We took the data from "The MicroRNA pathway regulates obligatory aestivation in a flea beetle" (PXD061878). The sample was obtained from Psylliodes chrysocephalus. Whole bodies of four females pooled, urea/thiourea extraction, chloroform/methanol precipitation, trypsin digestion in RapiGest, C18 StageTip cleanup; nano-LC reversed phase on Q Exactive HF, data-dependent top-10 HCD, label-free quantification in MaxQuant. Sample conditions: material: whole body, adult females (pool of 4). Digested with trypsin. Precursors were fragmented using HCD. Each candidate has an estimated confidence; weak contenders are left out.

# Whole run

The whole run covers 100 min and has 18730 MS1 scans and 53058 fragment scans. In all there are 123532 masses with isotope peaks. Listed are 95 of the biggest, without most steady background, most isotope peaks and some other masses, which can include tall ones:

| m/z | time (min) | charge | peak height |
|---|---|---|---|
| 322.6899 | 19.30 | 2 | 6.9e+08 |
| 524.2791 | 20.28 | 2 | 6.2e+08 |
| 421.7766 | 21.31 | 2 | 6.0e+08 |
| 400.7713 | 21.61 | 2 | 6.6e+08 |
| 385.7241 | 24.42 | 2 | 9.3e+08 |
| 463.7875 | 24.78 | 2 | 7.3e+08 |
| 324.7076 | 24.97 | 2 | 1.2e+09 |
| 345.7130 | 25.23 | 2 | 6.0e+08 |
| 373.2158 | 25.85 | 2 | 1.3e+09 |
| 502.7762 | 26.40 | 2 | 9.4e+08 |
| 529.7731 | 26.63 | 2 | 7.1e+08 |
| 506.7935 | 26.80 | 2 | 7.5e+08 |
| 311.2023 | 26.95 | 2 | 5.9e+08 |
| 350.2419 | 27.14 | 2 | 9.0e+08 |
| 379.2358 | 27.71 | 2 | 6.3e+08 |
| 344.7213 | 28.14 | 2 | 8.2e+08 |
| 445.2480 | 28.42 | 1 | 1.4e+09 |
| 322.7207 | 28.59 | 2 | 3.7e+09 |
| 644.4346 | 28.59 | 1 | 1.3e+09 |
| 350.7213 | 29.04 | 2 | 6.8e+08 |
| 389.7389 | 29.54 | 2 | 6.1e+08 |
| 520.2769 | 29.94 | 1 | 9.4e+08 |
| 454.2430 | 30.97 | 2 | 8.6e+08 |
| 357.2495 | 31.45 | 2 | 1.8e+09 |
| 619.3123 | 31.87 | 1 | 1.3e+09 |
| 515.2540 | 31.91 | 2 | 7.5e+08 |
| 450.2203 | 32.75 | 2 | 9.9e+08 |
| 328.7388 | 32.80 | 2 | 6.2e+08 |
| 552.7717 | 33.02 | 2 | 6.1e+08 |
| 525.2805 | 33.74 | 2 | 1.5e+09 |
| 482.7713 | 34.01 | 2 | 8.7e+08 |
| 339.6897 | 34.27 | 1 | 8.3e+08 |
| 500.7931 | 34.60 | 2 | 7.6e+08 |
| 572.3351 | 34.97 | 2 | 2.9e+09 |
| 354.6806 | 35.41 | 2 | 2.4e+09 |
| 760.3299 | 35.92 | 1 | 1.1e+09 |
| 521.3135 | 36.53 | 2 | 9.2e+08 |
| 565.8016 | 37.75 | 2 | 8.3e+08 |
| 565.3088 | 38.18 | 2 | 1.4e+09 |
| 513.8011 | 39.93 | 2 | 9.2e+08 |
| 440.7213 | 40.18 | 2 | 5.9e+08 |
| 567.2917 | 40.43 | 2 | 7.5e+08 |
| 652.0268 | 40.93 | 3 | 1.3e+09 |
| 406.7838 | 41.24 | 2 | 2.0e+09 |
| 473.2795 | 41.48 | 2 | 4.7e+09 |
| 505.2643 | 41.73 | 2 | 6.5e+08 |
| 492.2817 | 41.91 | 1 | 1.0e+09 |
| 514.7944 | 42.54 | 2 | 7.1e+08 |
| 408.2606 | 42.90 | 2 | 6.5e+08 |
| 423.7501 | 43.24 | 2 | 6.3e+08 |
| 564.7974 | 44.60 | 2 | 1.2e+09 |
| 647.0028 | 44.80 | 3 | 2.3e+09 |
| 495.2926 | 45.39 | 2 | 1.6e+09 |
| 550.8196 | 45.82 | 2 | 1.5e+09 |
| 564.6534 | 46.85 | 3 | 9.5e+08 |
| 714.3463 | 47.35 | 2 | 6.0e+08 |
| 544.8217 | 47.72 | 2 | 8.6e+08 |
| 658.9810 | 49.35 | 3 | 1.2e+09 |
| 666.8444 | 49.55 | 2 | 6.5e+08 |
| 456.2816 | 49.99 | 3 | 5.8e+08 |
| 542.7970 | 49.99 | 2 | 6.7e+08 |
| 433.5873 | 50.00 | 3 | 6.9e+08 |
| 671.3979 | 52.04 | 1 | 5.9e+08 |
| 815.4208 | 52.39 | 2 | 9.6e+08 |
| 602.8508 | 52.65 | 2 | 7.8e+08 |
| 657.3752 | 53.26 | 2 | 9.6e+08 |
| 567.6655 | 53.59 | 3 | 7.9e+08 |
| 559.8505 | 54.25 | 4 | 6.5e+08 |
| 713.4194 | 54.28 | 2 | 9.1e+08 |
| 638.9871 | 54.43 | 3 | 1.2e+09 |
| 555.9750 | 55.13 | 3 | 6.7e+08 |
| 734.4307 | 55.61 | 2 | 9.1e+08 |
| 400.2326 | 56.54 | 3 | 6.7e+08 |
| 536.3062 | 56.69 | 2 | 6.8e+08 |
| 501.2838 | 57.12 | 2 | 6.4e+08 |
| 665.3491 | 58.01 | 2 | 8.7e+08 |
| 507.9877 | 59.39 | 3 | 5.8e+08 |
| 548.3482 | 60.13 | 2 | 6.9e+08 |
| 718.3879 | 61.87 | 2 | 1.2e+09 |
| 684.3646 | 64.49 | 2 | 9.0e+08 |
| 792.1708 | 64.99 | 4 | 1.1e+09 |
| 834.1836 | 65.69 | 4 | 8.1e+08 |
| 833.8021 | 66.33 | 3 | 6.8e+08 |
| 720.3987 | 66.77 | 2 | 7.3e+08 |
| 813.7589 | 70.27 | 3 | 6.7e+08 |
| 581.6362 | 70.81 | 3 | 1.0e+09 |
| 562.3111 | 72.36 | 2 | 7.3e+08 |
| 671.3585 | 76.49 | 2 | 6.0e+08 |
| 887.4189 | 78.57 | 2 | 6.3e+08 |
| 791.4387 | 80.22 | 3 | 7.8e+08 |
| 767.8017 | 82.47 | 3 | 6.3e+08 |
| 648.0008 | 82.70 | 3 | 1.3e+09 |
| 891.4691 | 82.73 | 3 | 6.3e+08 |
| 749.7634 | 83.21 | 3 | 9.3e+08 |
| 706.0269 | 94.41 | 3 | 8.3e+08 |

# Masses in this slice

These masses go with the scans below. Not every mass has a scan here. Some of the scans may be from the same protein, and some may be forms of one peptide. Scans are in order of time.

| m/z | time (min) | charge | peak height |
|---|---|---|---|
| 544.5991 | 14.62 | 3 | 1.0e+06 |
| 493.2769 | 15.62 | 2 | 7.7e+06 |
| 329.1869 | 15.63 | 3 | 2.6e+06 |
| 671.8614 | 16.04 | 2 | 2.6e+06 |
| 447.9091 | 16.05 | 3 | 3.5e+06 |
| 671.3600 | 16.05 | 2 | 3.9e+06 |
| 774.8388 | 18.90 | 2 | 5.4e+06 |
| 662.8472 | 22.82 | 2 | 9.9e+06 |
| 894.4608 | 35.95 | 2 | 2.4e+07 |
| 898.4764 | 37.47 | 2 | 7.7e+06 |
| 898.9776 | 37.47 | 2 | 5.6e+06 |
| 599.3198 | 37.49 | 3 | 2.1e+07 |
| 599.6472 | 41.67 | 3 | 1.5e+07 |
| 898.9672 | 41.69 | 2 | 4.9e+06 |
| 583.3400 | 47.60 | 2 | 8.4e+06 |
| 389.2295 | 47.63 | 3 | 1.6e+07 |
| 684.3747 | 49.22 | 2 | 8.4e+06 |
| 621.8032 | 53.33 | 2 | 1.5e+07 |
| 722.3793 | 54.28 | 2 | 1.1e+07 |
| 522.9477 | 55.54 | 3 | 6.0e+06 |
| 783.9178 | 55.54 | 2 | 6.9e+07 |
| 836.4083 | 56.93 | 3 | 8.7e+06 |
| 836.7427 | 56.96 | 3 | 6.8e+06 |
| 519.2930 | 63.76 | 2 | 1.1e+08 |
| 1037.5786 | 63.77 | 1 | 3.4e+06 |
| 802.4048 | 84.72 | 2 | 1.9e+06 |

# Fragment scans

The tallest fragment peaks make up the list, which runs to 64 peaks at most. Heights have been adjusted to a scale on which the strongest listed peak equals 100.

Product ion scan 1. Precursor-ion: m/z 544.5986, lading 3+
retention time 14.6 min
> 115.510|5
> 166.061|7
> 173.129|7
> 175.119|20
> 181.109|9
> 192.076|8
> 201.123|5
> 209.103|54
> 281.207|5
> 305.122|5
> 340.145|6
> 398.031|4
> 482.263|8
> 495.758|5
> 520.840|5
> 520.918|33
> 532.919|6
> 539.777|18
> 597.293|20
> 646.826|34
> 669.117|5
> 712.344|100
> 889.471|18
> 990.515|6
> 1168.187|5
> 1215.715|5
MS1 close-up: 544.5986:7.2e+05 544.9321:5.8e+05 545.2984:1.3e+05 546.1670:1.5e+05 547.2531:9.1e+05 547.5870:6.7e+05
Marked peaks: y1 +R (175.12); y8++ (482.26); y9++ +D (539.78); y10++ +D (597.29); y11++ +V (646.83); y12++ +M (712.34); y13+++ +H (520.92); b2 +AH (209.10); b3 +M (340.15); a2 (181.11)
Match: AHMVDDAQQARPHR
Estimated probability: 0.90
From: RRM domain-containing protein (PSYICH_LOCUS10035, A0A9P0D0J8)

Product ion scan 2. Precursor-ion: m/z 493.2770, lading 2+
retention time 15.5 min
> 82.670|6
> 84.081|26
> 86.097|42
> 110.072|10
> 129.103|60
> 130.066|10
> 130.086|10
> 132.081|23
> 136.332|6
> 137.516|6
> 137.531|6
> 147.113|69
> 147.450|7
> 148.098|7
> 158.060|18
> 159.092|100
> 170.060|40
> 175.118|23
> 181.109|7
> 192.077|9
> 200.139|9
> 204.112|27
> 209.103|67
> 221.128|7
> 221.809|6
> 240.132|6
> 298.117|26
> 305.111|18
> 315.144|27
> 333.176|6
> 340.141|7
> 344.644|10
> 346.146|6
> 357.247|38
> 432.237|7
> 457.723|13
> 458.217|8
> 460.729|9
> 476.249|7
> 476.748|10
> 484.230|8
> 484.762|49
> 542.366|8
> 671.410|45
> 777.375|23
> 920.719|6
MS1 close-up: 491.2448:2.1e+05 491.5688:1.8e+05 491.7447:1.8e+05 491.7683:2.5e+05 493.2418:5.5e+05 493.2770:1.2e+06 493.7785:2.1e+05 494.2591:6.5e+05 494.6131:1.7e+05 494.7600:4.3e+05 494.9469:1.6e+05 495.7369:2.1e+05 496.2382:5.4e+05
Marked peaks: y1 +K (147.11); y3 +PI (357.25); y5 +GK (542.37); y6 +E (671.41); b2 +WQ (315.14); y1-H2O (129.10); y1-NH3 (130.09); b2-NH3 (298.12); parent-NH3++ (484.76); immonium K-NH3 (84.08); immonium L/I (86.10); immonium W (159.09)
Match: WQEGKPIK
Estimated probability: 0.90
From: Protein stunted-like (PSYICH_LOCUS6275, A0A9P0CRP8)

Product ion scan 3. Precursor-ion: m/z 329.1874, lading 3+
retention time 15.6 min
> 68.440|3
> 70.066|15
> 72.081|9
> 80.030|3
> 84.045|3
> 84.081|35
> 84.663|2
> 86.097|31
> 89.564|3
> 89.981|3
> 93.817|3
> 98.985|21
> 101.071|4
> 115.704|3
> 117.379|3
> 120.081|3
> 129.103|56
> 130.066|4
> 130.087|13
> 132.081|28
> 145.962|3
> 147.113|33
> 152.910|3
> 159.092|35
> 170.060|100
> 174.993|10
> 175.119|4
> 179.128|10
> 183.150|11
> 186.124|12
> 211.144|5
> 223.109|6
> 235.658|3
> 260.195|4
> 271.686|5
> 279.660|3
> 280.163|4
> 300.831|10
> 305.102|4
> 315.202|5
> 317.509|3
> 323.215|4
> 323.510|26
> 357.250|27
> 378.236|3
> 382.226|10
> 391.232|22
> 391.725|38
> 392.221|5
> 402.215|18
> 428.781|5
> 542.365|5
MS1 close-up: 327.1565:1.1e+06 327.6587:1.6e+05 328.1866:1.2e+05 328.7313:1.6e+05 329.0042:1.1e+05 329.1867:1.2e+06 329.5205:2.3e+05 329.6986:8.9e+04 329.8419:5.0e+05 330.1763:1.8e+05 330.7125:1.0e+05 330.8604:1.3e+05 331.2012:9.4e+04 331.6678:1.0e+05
The same neutral mass as scan 2, at another charge and at about the same time. Shared peaks include scan 2's y1, y3 and y5.
Marked peaks: y1 +K (147.11); y2 +I (260.20); y3 +P (357.25); y3++ (179.13); y5 +GK (542.37); y5++ (271.69); y1-H2O (129.10); y1-NH3 (130.09); y7-H2O++ (391.23); y7-NH3++ (391.73); parent-NH3+++ (323.51); immonium P (70.07); immonium E-H2O (84.05); immonium K-NH3 (84.08); immonium L/I (86.10); immonium Q (101.07); immonium W (159.09)
Match: WQEGKPIK
Estimated probability: 0.90
From: Protein stunted-like (PSYICH_LOCUS6275, A0A9P0CRP8)

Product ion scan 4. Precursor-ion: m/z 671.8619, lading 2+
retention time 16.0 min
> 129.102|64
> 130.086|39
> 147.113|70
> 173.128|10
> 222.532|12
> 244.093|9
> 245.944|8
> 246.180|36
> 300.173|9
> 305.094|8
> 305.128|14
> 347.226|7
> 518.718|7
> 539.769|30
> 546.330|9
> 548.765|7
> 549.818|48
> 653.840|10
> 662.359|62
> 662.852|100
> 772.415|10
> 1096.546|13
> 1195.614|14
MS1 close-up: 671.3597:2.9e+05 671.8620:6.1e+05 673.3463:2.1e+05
Marked peaks: y1 +K (147.11); y2 +V (246.18); y3 +T (347.23); y6 +AGA (546.33); y8 +PE (772.42); y11++ +IGR (549.82); b2 +QD (244.09); b11 (1096.55); b11++ (548.77); b12 +V (1195.61); y1-H2O (129.10); y1-NH3 (130.09); b11-H2O++ (539.77); parent-H2O++ (662.36); parent-NH3++ (662.85)
Match: QDIGRPEAGATVK selected as M+1
Estimated probability: 0.99
From: RRM domain-containing protein (PSYICH_LOCUS10035, A0A9P0D0J8)

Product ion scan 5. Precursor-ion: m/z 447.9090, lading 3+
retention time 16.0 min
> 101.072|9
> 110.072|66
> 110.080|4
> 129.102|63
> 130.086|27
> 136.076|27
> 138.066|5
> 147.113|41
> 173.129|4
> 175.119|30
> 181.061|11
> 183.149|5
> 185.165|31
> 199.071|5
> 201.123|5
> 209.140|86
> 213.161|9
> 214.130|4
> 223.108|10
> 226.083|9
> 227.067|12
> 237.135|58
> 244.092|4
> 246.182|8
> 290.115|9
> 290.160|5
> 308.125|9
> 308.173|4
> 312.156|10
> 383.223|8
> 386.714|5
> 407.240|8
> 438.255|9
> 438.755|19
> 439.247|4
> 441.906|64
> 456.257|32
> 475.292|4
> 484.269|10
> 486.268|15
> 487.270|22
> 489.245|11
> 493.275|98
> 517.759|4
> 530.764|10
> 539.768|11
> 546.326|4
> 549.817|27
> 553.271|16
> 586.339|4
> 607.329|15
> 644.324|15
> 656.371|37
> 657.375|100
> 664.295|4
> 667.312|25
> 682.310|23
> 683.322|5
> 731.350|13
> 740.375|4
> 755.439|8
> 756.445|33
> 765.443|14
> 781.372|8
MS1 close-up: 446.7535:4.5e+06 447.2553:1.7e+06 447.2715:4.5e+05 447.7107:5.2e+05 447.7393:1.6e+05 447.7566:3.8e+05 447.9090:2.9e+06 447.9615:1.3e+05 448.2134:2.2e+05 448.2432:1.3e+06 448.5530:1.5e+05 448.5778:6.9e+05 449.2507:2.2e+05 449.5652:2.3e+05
Marked peaks: y1 +K (147.11); y2 +V (246.18); y5 +GAT (475.29); y6 +A (546.33); y8++ +PE (386.71); y10++ +GR (493.28); y11++ +I (549.82); y12++ +D (607.33); b2 +QD (244.09); y1-H2O (129.10); y1-NH3 (130.09); y4-NH3++ (201.12); y10-H2O++ (484.27); b2-H2O (226.08); b2-NH3 (227.07); b5-NH3 (553.27); b10-H2O++ (489.25); b11-H2O++ (539.77); a1 (101.07); parent-H2O+++ (441.91)
Match: QDIGRPEAGATVK
Estimated probability: 0.99
From: RRM domain-containing protein (PSYICH_LOCUS10035, A0A9P0D0J8)

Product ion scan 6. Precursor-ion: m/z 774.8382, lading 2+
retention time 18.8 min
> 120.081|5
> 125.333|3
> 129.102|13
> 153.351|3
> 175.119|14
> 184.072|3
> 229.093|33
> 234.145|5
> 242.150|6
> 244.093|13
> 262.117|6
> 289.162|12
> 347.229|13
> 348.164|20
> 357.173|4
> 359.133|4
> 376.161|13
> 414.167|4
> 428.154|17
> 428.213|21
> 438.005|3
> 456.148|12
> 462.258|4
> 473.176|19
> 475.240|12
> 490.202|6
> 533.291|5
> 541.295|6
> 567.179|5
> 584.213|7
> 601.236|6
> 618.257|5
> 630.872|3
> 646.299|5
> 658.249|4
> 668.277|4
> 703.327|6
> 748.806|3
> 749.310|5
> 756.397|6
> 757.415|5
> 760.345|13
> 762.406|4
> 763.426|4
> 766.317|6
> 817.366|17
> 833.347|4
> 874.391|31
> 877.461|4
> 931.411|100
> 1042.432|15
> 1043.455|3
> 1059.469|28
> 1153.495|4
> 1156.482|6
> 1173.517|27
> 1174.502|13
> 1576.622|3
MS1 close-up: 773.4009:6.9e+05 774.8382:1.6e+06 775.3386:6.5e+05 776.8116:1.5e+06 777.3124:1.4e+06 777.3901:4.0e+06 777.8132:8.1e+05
Marked peaks: y1 +R (175.12); y2 +N (289.16); y3 +W (475.24); y5 +GN (646.30); y6 +G (703.33); y7 +G (760.35); y8 +G (817.37); y9 +G (874.39); y10 +G (931.41); y11 +Q (1059.47); y12 +N (1173.52); b3 +GGN (229.09); b4 +F (376.16); b5 +N (490.20); b6 +Q (618.26); y11-NH3 (1042.43); y12-NH3 (1156.48); b4-NH3 (359.13); b5-NH3 (473.18); b6-NH3 (601.24); b7-NH3 (658.25); a4 (348.16); parent-NH3++ (766.32); internal-NF (262.12); immonium F (120.08)
Match: GGNFNQGGGGGGNWNR
Estimated probability: 0.99
From: RRM domain-containing protein (PSYICH_LOCUS10035, A0A9P0D0J8)

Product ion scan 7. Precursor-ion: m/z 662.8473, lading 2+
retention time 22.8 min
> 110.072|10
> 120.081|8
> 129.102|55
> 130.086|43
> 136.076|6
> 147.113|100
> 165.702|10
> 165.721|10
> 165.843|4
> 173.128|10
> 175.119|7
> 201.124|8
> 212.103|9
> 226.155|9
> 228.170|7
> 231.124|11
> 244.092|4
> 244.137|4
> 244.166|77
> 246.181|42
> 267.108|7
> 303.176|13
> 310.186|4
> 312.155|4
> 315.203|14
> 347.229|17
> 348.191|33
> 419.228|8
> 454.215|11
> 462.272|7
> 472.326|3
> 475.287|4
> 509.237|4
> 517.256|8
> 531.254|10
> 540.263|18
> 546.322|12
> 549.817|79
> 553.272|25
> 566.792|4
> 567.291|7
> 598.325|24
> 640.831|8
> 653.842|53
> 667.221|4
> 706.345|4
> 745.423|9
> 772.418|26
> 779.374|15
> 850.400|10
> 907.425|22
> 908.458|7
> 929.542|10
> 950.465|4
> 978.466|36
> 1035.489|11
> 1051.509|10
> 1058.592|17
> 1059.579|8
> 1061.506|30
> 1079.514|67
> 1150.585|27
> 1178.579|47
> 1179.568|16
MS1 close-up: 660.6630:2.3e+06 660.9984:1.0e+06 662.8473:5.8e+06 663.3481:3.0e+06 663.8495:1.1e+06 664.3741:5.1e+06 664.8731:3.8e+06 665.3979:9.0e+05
Against scan 5, this peptide measures about 17.03 Da lighter. Recurring here: that scan's y1, y2, y5, y6 and y11++.
Marked peaks: y1 +K (147.11); y2 +V (246.18); y3 +T (347.23); y5 +GA (475.29); y6 +A (546.32); y8 +PE (772.42); y11++ +IGR (549.82); b5 (553.27); b7 +PE (779.37); b8 +A (850.40); b9 +G (907.43); b9++ (454.22); b10 +A (978.47); b11 +T (1079.51); b11++ (540.26); b12 +V (1178.58); y1-H2O (129.10); y1-NH3 (130.09); y2-H2O (228.17); y12-H2O++ (598.33); b11-H2O (1061.51); b11-H2O++ (531.25); a3 (312.16); a10 (950.47); a11 (1051.51); a12 (1150.59); parent-H2O++ (653.84); internal-TV-CO (173.13); internal-TV (201.12)
Match: [Gln->pyro-Glu]-QDIGRPEAGATVK
Estimated probability: 0.99
From: RRM domain-containing protein (PSYICH_LOCUS10035, A0A9P0D0J8)

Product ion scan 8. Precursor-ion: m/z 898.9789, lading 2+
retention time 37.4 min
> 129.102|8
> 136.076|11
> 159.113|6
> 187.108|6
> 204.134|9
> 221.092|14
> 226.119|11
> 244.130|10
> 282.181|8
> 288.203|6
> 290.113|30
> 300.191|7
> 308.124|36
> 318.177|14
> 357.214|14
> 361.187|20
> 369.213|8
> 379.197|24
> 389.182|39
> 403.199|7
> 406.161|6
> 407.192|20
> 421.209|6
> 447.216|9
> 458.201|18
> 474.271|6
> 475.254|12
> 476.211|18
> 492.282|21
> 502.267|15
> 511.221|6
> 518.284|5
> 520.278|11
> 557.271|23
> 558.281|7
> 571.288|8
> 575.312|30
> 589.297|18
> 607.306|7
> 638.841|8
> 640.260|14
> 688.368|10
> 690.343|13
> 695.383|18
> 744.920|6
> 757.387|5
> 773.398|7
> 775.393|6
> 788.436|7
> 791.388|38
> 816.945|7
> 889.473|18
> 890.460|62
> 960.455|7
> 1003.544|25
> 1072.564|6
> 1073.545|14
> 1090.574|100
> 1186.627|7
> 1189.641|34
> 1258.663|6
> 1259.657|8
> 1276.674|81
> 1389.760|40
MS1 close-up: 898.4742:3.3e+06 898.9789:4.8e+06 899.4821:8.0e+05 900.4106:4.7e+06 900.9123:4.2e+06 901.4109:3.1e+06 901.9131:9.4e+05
Marked peaks: y2 +GK (204.13); y3 +N (318.18); y4 +E (447.22); y5 +K (575.31); y6 +D (690.34); y7 +T (791.39); y8 +V (890.46); y9 +I (1003.54); y10 +S (1090.57); y11 +V (1189.64); y12 +S (1276.67); y12++ (638.84); y13 +L (1389.76); y13++ (695.38); y14++ +V (744.92); y15++ +S (788.44); y16++ +G (816.95); b2 +YG (221.09); b3 +S (308.12); b4 +V (407.19); b5 +L (520.28); b6 +S (607.31); y1-H2O (129.10); y2-NH3 (187.11); y10-H2O (1072.56); y10-NH3 (1073.55); y12-H2O (1258.66); y12-NH3 (1259.66); b3-H2O (290.11); b4-H2O (389.18); b6-H2O (589.30); b7-H2O (688.37); b8-H2O (775.39); a4 (379.20); a5 (492.28); parent-H2O++ (889.47); internal-DK (244.13); internal-SVL-H2O (282.18); internal-SVL (300.19); internal-GSVL (357.21); immonium Y (136.08)
Match: YGSVLSVSIVTDKENGK selected as M+1
Estimated probability: 0.99
From: RRM domain-containing protein (PSYICH_LOCUS10035, A0A9P0D0J8)

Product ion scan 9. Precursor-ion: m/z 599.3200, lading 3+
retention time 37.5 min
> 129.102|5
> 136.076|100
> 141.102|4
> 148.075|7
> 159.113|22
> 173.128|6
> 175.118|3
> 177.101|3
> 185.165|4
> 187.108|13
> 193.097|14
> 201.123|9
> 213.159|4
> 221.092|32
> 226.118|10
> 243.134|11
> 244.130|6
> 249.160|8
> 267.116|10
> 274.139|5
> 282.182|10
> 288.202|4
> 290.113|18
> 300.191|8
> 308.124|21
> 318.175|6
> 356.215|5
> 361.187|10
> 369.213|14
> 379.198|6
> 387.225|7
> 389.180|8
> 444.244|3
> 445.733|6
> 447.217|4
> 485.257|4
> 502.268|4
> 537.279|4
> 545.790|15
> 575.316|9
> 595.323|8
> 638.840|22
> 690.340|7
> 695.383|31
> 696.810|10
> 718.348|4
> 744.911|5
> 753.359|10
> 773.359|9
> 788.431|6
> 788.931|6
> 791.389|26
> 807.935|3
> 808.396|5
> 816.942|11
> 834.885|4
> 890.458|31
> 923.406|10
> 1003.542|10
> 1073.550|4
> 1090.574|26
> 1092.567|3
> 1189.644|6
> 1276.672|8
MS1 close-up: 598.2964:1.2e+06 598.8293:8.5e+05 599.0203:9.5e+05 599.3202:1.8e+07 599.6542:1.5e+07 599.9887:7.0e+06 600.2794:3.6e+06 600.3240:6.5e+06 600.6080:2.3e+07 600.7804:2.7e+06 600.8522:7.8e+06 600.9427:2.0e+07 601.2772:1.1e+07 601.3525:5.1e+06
Marked peaks: y3 +NGK (318.18); y4 +E (447.22); y5 +K (575.32); y6 +D (690.34); y7 +T (791.39); y8 +V (890.46); y8++ (445.73); y9 +I (1003.54); y10 +S (1090.57); y10++ (545.79); y11 +V (1189.64); y11++ (595.32); y12 +S (1276.67); y12++ (638.84); y13++ +L (695.38); y14++ +V (744.91); y15++ +S (788.43); y16++ +G (816.94); b2 +YG (221.09); b3 +S (308.12); y1-H2O (129.10); y2-NH3 (187.11); y10-NH3 (1073.55); y10-NH3++ (537.28); y16-H2O++ (807.94); b3-H2O (290.11); b4-H2O (389.18); a2 (193.10); internal-LS-CO (173.13); internal-VL-CO (185.17); internal-LS (201.12); internal-VL (213.16); internal-DK (244.13); internal-SVS (274.14); internal-SVL-H2O (282.18); internal-SVL (300.19); internal-SVLS (387.23); internal-VTDK (444.24); immonium Y (136.08); y15++ isotope (788.93)
Match: YGSVLSVSIVTDKENGK
Estimated probability: 0.99
From: RRM domain-containing protein (PSYICH_LOCUS10035, A0A9P0D0J8)

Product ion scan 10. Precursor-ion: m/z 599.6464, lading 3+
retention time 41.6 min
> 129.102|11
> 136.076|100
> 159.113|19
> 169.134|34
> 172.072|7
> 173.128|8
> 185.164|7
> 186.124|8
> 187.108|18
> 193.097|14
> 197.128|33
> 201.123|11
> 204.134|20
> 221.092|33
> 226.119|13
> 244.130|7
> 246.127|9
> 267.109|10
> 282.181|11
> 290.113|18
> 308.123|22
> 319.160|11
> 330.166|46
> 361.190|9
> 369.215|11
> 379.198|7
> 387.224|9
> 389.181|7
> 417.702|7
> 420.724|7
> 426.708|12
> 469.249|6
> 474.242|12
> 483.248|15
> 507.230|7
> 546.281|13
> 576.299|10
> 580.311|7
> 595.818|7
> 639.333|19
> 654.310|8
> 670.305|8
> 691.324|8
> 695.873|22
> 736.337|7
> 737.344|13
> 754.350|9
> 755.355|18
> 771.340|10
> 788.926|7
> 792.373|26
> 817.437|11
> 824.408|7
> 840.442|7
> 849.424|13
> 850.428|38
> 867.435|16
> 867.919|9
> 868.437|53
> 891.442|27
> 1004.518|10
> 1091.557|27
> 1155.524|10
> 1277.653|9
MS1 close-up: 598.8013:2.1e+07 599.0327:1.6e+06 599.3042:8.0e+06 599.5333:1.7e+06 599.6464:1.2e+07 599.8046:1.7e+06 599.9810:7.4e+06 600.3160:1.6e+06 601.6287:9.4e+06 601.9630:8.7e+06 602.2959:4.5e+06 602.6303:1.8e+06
Relative to scan 9, this peptide measures about 0.98 Da heavier. Shared peaks include scan 9's b2 and b3. Shifted by that mass: that scan's y3 to 319.16, y5 to 576.30, y6 to 691.32, y7 to 792.37, y8 to 891.44.
Marked peaks: y2 +GK (204.13); y3 +N[Deamidated] (319.16); y5 +KE (576.30); y6 +D (691.32); y7 +T (792.37); y8 +V (891.44); y9 +I (1004.52); y10 +S (1091.56); y10++ (546.28); y11++ +V (595.82); y12 +S (1277.65); y12++ (639.33); y13++ +L (695.87); y15++ +SV (788.93); y16++ +G (817.44); b2 +YG (221.09); b3 +S (308.12); y1-H2O (129.10); y2-H2O (186.12); y2-NH3 (187.11); b3-H2O (290.11); b4-H2O (389.18); a2 (193.10); internal-LS-CO (173.13); internal-LS (201.12); internal-DK (244.13); internal-SVLS (387.22); immonium Y (136.08)
Match: YGSVLSVSIVTDKEN[Deamidated]GK
Estimated probability: 0.99
From: RRM domain-containing protein (PSYICH_LOCUS10035, A0A9P0D0J8)

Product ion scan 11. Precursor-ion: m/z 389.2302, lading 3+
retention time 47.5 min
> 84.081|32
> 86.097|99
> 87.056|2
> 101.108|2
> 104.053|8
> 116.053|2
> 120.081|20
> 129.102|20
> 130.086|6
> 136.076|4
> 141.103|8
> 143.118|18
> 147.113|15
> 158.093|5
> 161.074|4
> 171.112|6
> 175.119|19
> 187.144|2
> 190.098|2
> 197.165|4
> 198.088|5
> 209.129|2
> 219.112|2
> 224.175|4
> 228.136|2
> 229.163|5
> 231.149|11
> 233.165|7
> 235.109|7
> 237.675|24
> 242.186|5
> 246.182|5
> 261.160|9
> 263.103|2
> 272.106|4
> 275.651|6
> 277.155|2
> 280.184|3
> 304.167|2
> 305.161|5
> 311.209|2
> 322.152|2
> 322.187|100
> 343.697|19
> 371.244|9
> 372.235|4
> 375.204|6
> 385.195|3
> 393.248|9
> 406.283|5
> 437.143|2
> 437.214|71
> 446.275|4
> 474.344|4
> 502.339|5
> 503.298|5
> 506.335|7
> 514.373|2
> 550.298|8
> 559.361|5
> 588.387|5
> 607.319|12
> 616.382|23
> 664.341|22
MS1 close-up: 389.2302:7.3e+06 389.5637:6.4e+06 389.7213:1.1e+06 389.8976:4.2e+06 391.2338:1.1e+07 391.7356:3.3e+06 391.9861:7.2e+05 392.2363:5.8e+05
Marked peaks: y1 +R (175.12); y2 +F (322.19); y3 +D (437.21); y3++ (219.11); y4 +L (550.30); y4++ (275.65); y5 +G (607.32); y5++ (304.17); y6 +G (664.34); b2 +KL (242.19); b4 +FI (502.34); b5 +G (559.36); b5++ (280.18); b6 +G (616.38); y1-NH3 (158.09); y2-NH3 (305.16); b2-H2O (224.18); b3-H2O (371.24); a1 (101.11); a4 (474.34); a6 (588.39); internal-IG-CO (143.12); internal-IG (171.11); internal-IGG (228.14); internal-LF-CO (233.17); internal-DF-CO (235.11); internal-LF (261.16); internal-DF (263.10); internal-FIGG (375.20); immonium K-NH3 (84.08); immonium L/I (86.10); immonium F (120.08)
Match: KLFIGGLDFR
Estimated probability: 0.99
From: RRM domain-containing protein (PSYICH_LOCUS10035, A0A9P0D0J8)

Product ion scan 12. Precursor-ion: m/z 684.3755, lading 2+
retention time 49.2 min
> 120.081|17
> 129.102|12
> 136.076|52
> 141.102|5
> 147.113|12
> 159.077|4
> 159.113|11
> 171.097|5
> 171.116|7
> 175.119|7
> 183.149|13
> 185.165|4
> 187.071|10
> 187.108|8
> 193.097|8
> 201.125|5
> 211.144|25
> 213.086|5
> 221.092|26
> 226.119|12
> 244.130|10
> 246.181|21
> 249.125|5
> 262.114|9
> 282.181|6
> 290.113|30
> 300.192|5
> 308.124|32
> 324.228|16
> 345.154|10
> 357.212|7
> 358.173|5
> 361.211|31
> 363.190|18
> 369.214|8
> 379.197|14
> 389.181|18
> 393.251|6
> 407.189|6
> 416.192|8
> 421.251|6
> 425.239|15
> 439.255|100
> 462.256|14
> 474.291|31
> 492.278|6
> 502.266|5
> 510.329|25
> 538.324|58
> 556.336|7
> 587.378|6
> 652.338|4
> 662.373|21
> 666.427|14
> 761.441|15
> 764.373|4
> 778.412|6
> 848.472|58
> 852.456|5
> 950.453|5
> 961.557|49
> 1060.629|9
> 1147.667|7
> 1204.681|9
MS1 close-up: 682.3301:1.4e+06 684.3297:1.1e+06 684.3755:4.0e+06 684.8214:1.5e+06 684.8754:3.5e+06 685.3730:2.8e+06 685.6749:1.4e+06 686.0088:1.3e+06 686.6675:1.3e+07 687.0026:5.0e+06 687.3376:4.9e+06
Against scan 9, this peptide measures about 428.20 Da lighter. Recurring here: scan 9's b2 and b3. Shifted by that mass: that scan's y5 to 147.11 (y1 here), y7 to 363.19 (y3 here), y8 to 462.26 (y4 here), y10 to 662.37 (y6 here), y11 to 761.44 (y7 here).
Marked peaks: y1 +K (147.11); y3 +TD (363.19); y4 +V (462.26); y6 +SI (662.37); y7 +V (761.44); y8 +S (848.47); y9 +L (961.56); y10 +V (1060.63); y11 +S (1147.67); y12 +G (1204.68); b2 +YG (221.09); b3 +S (308.12); b4 +V (407.19); y1-H2O (129.10); y2-H2O (244.13); b3-H2O (290.11); b4-H2O (389.18); b5-H2O (502.27); a2 (193.10); a4 (379.20); internal-SV-CO (159.11); internal-SV (187.11); internal-LS (201.13); internal-SVL-H2O (282.18); internal-SVL (300.19); internal-GSVL (357.21); immonium Y (136.08)
Match: YGSVLSVSIVTDK
Estimated probability: 0.99
From: RRM domain-containing protein (PSYICH_LOCUS10035, A0A9P0D0J8)

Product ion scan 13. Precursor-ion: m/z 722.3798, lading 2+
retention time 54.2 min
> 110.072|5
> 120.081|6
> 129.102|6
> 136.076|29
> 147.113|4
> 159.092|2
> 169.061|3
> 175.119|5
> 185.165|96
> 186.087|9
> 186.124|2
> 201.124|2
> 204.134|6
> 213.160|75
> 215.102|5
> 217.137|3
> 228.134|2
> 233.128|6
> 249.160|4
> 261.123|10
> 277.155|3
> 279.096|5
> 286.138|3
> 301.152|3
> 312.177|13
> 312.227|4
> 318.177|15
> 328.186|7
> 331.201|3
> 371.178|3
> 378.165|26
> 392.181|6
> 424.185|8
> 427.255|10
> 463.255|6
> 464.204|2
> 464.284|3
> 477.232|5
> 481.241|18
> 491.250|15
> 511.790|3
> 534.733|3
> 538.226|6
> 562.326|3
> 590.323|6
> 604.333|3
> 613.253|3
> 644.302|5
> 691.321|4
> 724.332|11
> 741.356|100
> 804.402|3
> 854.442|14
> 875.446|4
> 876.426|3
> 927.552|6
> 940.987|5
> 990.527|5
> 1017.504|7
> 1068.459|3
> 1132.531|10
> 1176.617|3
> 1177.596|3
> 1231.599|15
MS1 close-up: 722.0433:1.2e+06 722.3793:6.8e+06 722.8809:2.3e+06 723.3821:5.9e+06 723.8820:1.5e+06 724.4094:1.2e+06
Marked peaks: y1 +K (147.11); y2 +G (204.13); y3 +N (318.18); y4 +Y (481.24); y5 +Y (644.30); y6 +P (741.36); y6++ (371.18); y7 +I (854.44); y8 +Y (1017.50); y9 +D (1132.53); y10 +V (1231.60); b2 +VI (213.16); b3 +V (312.23); b4 +D (427.26); b5 +Y (590.32); y1-H2O (129.10); y2-H2O (186.12); y3-NH3 (301.15); y6-NH3 (724.33); a2 (185.17); a5 (562.33); internal-VD (215.10); internal-PY-CO (233.13); internal-YI-CO (249.16); internal-PY (261.12); internal-YI (277.16); internal-DY (279.10); internal-IVD (328.19); internal-VDY (378.17); internal-DYI (392.18); internal-PYY (424.19); internal-IVDY (491.25); internal-PYYN (538.23); immonium Y (136.08)
Match: VIVDYIPYYNGK
Estimated probability: 0.99
From: Cytochrome b-c1 complex subunit 10 (PSYICH_LOCUS11911, A0A9P0D687)

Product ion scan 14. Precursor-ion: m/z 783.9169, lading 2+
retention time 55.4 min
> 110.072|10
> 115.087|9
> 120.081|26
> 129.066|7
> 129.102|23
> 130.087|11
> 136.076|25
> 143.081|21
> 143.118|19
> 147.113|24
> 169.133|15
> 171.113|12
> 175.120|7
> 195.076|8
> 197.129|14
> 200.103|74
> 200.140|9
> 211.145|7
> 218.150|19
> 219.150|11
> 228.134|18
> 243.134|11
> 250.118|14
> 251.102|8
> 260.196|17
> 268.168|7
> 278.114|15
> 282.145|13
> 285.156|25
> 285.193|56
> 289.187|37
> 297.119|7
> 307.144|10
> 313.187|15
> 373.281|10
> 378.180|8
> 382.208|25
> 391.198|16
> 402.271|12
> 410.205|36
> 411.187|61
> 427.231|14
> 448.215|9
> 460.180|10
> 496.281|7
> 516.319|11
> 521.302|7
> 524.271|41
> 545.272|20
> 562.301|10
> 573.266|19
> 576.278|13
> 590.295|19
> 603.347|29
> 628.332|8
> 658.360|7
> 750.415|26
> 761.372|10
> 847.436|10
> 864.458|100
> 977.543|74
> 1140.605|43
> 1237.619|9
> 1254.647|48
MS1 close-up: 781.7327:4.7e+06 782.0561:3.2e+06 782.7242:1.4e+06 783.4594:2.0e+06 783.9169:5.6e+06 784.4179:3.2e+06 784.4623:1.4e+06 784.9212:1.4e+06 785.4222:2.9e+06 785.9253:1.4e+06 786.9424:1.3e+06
Marked peaks: y1 +K (147.11); y2 +A (218.15); y3 +A (289.19); y4 +I (402.27); y5 +N (516.32); y6 +S (603.35); y7 +F (750.42); y8 +N (864.46); y9 +I (977.54); y10 +Y (1140.61); y11 +N (1254.65); b2 +AA (143.08); b3 +G (200.10); b4 +L (313.19); b5 +N (427.23); b6 +Y (590.30); y1-H2O (129.10); y1-NH3 (130.09); y2-H2O (200.14); y8-NH3 (847.44); y11-NH3 (1237.62); b5-NH3 (410.21); b6-NH3 (573.27); a2 (115.09); a4 (285.19); a6 (562.30); internal-AG (129.07); internal-GL-CO (143.12); internal-GL (171.11); internal-LN (228.13); internal-NY-CO (250.12); internal-NY (278.11); internal-GLN (285.16); internal-LNY (391.20); immonium F (120.08); immonium Y (136.08)
Match: AAGLNYINFSNIAAK
Estimated probability: 0.99
From: Protein stunted-like (PSYICH_LOCUS6275, A0A9P0CRP8)

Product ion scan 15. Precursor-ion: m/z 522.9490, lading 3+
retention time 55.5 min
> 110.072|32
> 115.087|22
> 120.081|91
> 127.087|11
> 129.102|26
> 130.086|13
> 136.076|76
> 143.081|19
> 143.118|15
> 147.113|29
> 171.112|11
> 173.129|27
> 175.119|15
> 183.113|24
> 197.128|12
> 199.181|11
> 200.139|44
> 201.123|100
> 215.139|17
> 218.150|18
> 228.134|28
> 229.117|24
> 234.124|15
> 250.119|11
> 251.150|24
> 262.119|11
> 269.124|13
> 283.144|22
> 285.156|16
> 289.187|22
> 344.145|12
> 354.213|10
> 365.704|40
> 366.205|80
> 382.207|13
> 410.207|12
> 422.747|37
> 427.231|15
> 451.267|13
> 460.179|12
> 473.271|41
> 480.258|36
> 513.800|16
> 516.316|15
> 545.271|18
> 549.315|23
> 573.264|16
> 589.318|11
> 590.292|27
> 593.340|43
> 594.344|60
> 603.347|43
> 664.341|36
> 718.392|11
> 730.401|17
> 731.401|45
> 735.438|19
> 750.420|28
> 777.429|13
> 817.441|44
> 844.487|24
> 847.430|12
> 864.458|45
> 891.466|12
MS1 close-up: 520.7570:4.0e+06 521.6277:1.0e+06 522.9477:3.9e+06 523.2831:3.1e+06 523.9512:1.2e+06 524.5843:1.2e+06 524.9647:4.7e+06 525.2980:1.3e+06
Same neutral mass as scan 14, in a different charge state and at about the same time. Shared peaks include that scan's b6, y1, y2, y3, y5, y6, y7 and y8.
Marked peaks: y1 +K (147.11); y2 +A (218.15); y3 +A (289.19); y5 +NI (516.32); y6 +S (603.35); y7 +F (750.42); y8 +N (864.46); b2 +AA (143.08); b5 +GLN (427.23); b6 +Y (590.29); y1-H2O (129.10); y1-NH3 (130.09); y2-H2O (200.14); y2-NH3 (201.12); y8-NH3 (847.43); b5-NH3 (410.21); b6-NH3 (573.26); a2 (115.09); internal-GLN (285.16); immonium F (120.08); immonium Y (136.08)
Match: AAGLNYINFSNIAAK
Estimated probability: 0.99
From: Protein stunted-like (PSYICH_LOCUS6275, A0A9P0CRP8)

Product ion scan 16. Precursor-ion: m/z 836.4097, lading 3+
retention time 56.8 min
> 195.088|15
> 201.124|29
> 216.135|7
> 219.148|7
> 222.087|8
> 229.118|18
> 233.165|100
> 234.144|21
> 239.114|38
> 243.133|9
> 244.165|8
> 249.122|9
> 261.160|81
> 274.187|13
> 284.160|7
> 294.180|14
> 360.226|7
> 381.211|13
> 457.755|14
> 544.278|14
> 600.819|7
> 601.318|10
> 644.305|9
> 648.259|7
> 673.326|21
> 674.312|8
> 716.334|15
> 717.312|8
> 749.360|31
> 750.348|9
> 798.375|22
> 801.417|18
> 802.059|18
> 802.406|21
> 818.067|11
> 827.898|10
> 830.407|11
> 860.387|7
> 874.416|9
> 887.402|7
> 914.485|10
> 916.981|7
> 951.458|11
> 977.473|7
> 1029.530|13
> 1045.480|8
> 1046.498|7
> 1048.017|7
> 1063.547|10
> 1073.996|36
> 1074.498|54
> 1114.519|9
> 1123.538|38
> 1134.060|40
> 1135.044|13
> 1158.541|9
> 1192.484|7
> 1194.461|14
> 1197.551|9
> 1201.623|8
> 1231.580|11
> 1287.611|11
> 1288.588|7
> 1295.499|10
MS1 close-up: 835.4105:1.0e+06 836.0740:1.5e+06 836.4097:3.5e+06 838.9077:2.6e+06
Marked peaks: y2 +SK (234.14); y3 +F (381.21); y4 +Y (544.28); y5 +E (673.33); y6 +K (801.42); y7 +L (914.49); y7++ (457.76); y8 +D (1029.53); y10 +EE (1287.61); y10++ (644.31); y14++ (887.40); y15++ +K (951.46); y17++ +GM (1045.48); y18++ +G (1074.00); y18+++ (716.33); y19++ +V (1123.54); y19+++ (749.36); y20+++ +F (798.38); b2 +LF (261.16); b3 +V (360.23); b9 (977.47); y2-H2O (216.14); y19-H2O++ (1114.52); a2 (233.17); parent-NH3+++ (830.41); internal-DL-CO (201.12); internal-DL (229.12); internal-LE (243.13); y18++ isotope (1074.50)
Match: LFVGGMKEDLEEEDLKEYFSK selected as M+1
Estimated probability: 0.99
From: RRM domain-containing protein (PSYICH_LOCUS10035, A0A9P0D0J8)

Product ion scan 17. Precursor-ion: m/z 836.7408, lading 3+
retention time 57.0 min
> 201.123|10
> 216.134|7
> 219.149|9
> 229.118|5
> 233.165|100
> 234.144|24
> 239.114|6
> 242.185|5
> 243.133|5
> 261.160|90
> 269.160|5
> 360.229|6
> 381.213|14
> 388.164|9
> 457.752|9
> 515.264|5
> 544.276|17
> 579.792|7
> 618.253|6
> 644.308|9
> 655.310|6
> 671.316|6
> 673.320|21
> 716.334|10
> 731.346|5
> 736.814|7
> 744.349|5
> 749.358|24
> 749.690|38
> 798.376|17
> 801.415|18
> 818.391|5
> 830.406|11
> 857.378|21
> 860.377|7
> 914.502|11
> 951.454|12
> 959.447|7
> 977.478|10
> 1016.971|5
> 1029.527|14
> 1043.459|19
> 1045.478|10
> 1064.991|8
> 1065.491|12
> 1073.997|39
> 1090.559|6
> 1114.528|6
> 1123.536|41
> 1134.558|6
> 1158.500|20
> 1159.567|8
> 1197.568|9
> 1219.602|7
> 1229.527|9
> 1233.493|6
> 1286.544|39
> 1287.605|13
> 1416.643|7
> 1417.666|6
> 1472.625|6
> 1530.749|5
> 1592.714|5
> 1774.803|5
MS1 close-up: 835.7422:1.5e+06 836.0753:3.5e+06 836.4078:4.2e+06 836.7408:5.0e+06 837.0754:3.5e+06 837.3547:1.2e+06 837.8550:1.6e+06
Marked peaks: y2 +SK (234.14); y3 +F (381.21); y4 +Y (544.28); y5 +E (673.32); y6 +K (801.42); y7 +L (914.50); y7++ (457.75); y8 +D (1029.53); y8++ (515.26); y9++ +E (579.79); y10 +E (1287.61); y10++ (644.31); y11 +E (1416.64); y15++ (951.45); y16++ +M (1016.97); y17++ +G (1045.48); y18++ +G (1074.00); y18+++ (716.33); y19++ +V (1123.54); y19+++ (749.36); y20+++ +F (798.38); b2 +LF (261.16); b3 +V (360.23); b9 (977.48); b10 +L (1090.56); b11 +E (1219.60); b14 +EED (1592.71); y2-H2O (216.13); y5-H2O (655.31); y18-H2O++ (1064.99); y18-NH3++ (1065.49); y19-H2O++ (1114.53); a2 (233.17); parent-NH3+++ (830.41); internal-DL-CO (201.12); internal-DL (229.12); internal-LK (242.19); internal-LE (243.13); y19+++ isotope (749.69)
Match: LFVGGMKEDLEEEDLKEYFSK selected as M+2
Estimated probability: 0.99
From: RRM domain-containing protein (PSYICH_LOCUS10035, A0A9P0D0J8)

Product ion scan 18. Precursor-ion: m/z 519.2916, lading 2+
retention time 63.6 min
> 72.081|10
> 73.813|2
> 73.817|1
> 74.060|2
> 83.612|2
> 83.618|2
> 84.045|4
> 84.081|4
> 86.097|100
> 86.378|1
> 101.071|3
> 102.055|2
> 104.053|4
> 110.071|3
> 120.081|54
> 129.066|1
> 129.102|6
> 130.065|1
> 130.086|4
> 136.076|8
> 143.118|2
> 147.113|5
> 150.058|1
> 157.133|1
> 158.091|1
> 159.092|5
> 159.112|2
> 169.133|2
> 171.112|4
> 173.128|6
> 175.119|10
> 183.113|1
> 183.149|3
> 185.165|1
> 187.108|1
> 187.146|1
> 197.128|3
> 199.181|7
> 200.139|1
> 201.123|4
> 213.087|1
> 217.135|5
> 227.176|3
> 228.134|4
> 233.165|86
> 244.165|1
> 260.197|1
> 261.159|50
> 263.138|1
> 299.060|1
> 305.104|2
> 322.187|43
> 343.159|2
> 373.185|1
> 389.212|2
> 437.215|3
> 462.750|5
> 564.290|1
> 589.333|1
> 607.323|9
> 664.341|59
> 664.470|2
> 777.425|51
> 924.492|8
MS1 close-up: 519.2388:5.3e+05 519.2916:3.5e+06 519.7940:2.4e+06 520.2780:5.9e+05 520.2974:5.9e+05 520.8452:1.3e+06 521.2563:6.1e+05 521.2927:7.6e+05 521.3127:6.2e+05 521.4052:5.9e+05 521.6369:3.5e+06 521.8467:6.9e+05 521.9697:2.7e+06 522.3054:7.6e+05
Against scan 11, the neutral mass is about 128.10 Da lighter. Recurring here: scan 11's y1, y2, y3, y5 and y6.
Marked peaks: y1 +R (175.12); y2 +F (322.19); y3 +D (437.22); y5 +GL (607.32); y6 +G (664.34); y7 +I (777.43); y7++ (389.21); y8 +F (924.49); y8++ (462.75); b2 +LF (261.16); y1-NH3 (158.09); a2 (233.17); internal-IG-CO (143.12); internal-IG (171.11); internal-IGG (228.13); internal-GGLD (343.16); immonium L/I (86.10); immonium F (120.08)
Match: LFIGGLDFR
Estimated probability: 0.99
From: RRM domain-containing protein (PSYICH_LOCUS10035, A0A9P0D0J8)

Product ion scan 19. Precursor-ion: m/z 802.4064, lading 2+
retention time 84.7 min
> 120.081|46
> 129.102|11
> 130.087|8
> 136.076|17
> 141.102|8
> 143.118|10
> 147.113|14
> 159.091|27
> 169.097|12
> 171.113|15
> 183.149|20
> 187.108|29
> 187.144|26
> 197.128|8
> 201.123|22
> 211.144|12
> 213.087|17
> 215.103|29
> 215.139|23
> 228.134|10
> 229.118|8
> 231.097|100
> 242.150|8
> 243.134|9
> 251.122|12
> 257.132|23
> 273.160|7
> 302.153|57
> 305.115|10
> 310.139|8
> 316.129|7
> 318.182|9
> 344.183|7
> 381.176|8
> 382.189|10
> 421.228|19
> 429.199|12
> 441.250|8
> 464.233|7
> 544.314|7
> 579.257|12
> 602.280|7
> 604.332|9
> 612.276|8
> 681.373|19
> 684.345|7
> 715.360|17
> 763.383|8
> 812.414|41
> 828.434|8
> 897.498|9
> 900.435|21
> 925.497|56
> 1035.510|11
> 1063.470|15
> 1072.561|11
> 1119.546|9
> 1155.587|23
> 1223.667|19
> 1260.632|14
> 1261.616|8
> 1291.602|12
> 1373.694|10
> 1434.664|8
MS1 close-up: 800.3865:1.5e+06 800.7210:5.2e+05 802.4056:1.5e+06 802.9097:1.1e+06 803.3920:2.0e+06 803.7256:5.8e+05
Marked peaks: y2 +PD (231.10); y3 +L (344.18); y5 +HM (612.28); y10 (1155.59); b2 +IG (171.11); b3 +M (302.15); b11 (1260.63); b12 +L (1373.69); y2-H2O (213.09); a2 (143.12); internal-HML (382.19); internal-PISFV (544.31); internal-PISFVH (681.37); immonium F (120.08)
Match: IGMFPISFVHMLPD
Estimated probability: 0.80
From: ArfGAP with SH3 domain, ANK repeat and PH domain-containing protein (PSYICH_LOCUS4273, A0A9P0GAT1), if the peptide is right

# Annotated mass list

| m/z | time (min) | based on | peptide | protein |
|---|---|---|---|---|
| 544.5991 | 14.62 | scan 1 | AHMVDDAQQARPHR | RRM domain-containing protein (A0A9P0D0J8) |
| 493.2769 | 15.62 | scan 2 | WQEGKPIK | Protein stunted-like (A0A9P0CRP8) |
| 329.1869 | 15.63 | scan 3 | WQEGKPIK | Protein stunted-like (A0A9P0CRP8) |
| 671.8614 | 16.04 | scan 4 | QDIGRPEAGATVK selected as M+1 | RRM domain-containing protein (A0A9P0D0J8) |
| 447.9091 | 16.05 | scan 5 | QDIGRPEAGATVK | RRM domain-containing protein (A0A9P0D0J8) |
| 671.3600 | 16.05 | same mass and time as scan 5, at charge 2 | QDIGRPEAGATVK | RRM domain-containing protein (A0A9P0D0J8) |
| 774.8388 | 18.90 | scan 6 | GGNFNQGGGGGGNWNR | RRM domain-containing protein (A0A9P0D0J8) |
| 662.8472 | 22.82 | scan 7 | [Gln->pyro-Glu]-QDIGRPEAGATVK | RRM domain-containing protein (A0A9P0D0J8) |
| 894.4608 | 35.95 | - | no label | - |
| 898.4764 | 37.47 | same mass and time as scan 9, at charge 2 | YGSVLSVSIVTDKENGK | RRM domain-containing protein (A0A9P0D0J8) |
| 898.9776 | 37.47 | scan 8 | YGSVLSVSIVTDKENGK selected as M+1 | RRM domain-containing protein (A0A9P0D0J8) |
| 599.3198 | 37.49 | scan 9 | YGSVLSVSIVTDKENGK | RRM domain-containing protein (A0A9P0D0J8) |
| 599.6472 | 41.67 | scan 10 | YGSVLSVSIVTDKEN[Deamidated]GK | RRM domain-containing protein (A0A9P0D0J8) |
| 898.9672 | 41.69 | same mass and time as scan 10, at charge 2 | YGSVLSVSIVTDKEN[Deamidated]GK | RRM domain-containing protein (A0A9P0D0J8) |
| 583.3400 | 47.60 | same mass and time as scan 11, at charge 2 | KLFIGGLDFR | RRM domain-containing protein (A0A9P0D0J8) |
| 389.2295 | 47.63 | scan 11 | KLFIGGLDFR | RRM domain-containing protein (A0A9P0D0J8) |
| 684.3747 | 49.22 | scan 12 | YGSVLSVSIVTDK | RRM domain-containing protein (A0A9P0D0J8) |
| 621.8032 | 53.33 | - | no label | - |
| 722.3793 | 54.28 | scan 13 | VIVDYIPYYNGK | Cytochrome b-c1 complex subunit 10 (A0A9P0D687) |
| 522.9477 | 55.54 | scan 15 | AAGLNYINFSNIAAK | Protein stunted-like (A0A9P0CRP8) |
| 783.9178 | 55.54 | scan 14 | AAGLNYINFSNIAAK | Protein stunted-like (A0A9P0CRP8) |
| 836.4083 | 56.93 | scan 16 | LFVGGMKEDLEEEDLKEYFSK selected as M+1 | RRM domain-containing protein (A0A9P0D0J8) |
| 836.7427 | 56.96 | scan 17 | LFVGGMKEDLEEEDLKEYFSK selected as M+2 | RRM domain-containing protein (A0A9P0D0J8) |
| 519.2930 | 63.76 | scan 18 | LFIGGLDFR | RRM domain-containing protein (A0A9P0D0J8) |
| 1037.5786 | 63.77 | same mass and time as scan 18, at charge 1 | LFIGGLDFR | RRM domain-containing protein (A0A9P0D0J8) |
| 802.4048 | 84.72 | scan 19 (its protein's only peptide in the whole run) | IGMFPISFVHMLPD (uncertain) | ArfGAP with SH3 domain, ANK repeat and PH domain-containing protein (A0A9P0GAT1), if the peptide is right (rests on one peptide) |

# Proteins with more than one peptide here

- Scans 1, 4, 5, 6, 7, 8, 9, 10, 11, 12, 16, 17 and 18: 8 peptides of RRM domain-containing protein (PSYICH_LOCUS10035, A0A9P0D0J8). These scans cover residues 23-32, 73-86, 101-113, 115-152 and 220-235 of its 355 residues.
- Scans 2, 3, 14 and 15: 2 peptides of Protein stunted-like (PSYICH_LOCUS6275, A0A9P0CRP8). These scans cover residues 6-20 and 47-54 of its 58 residues.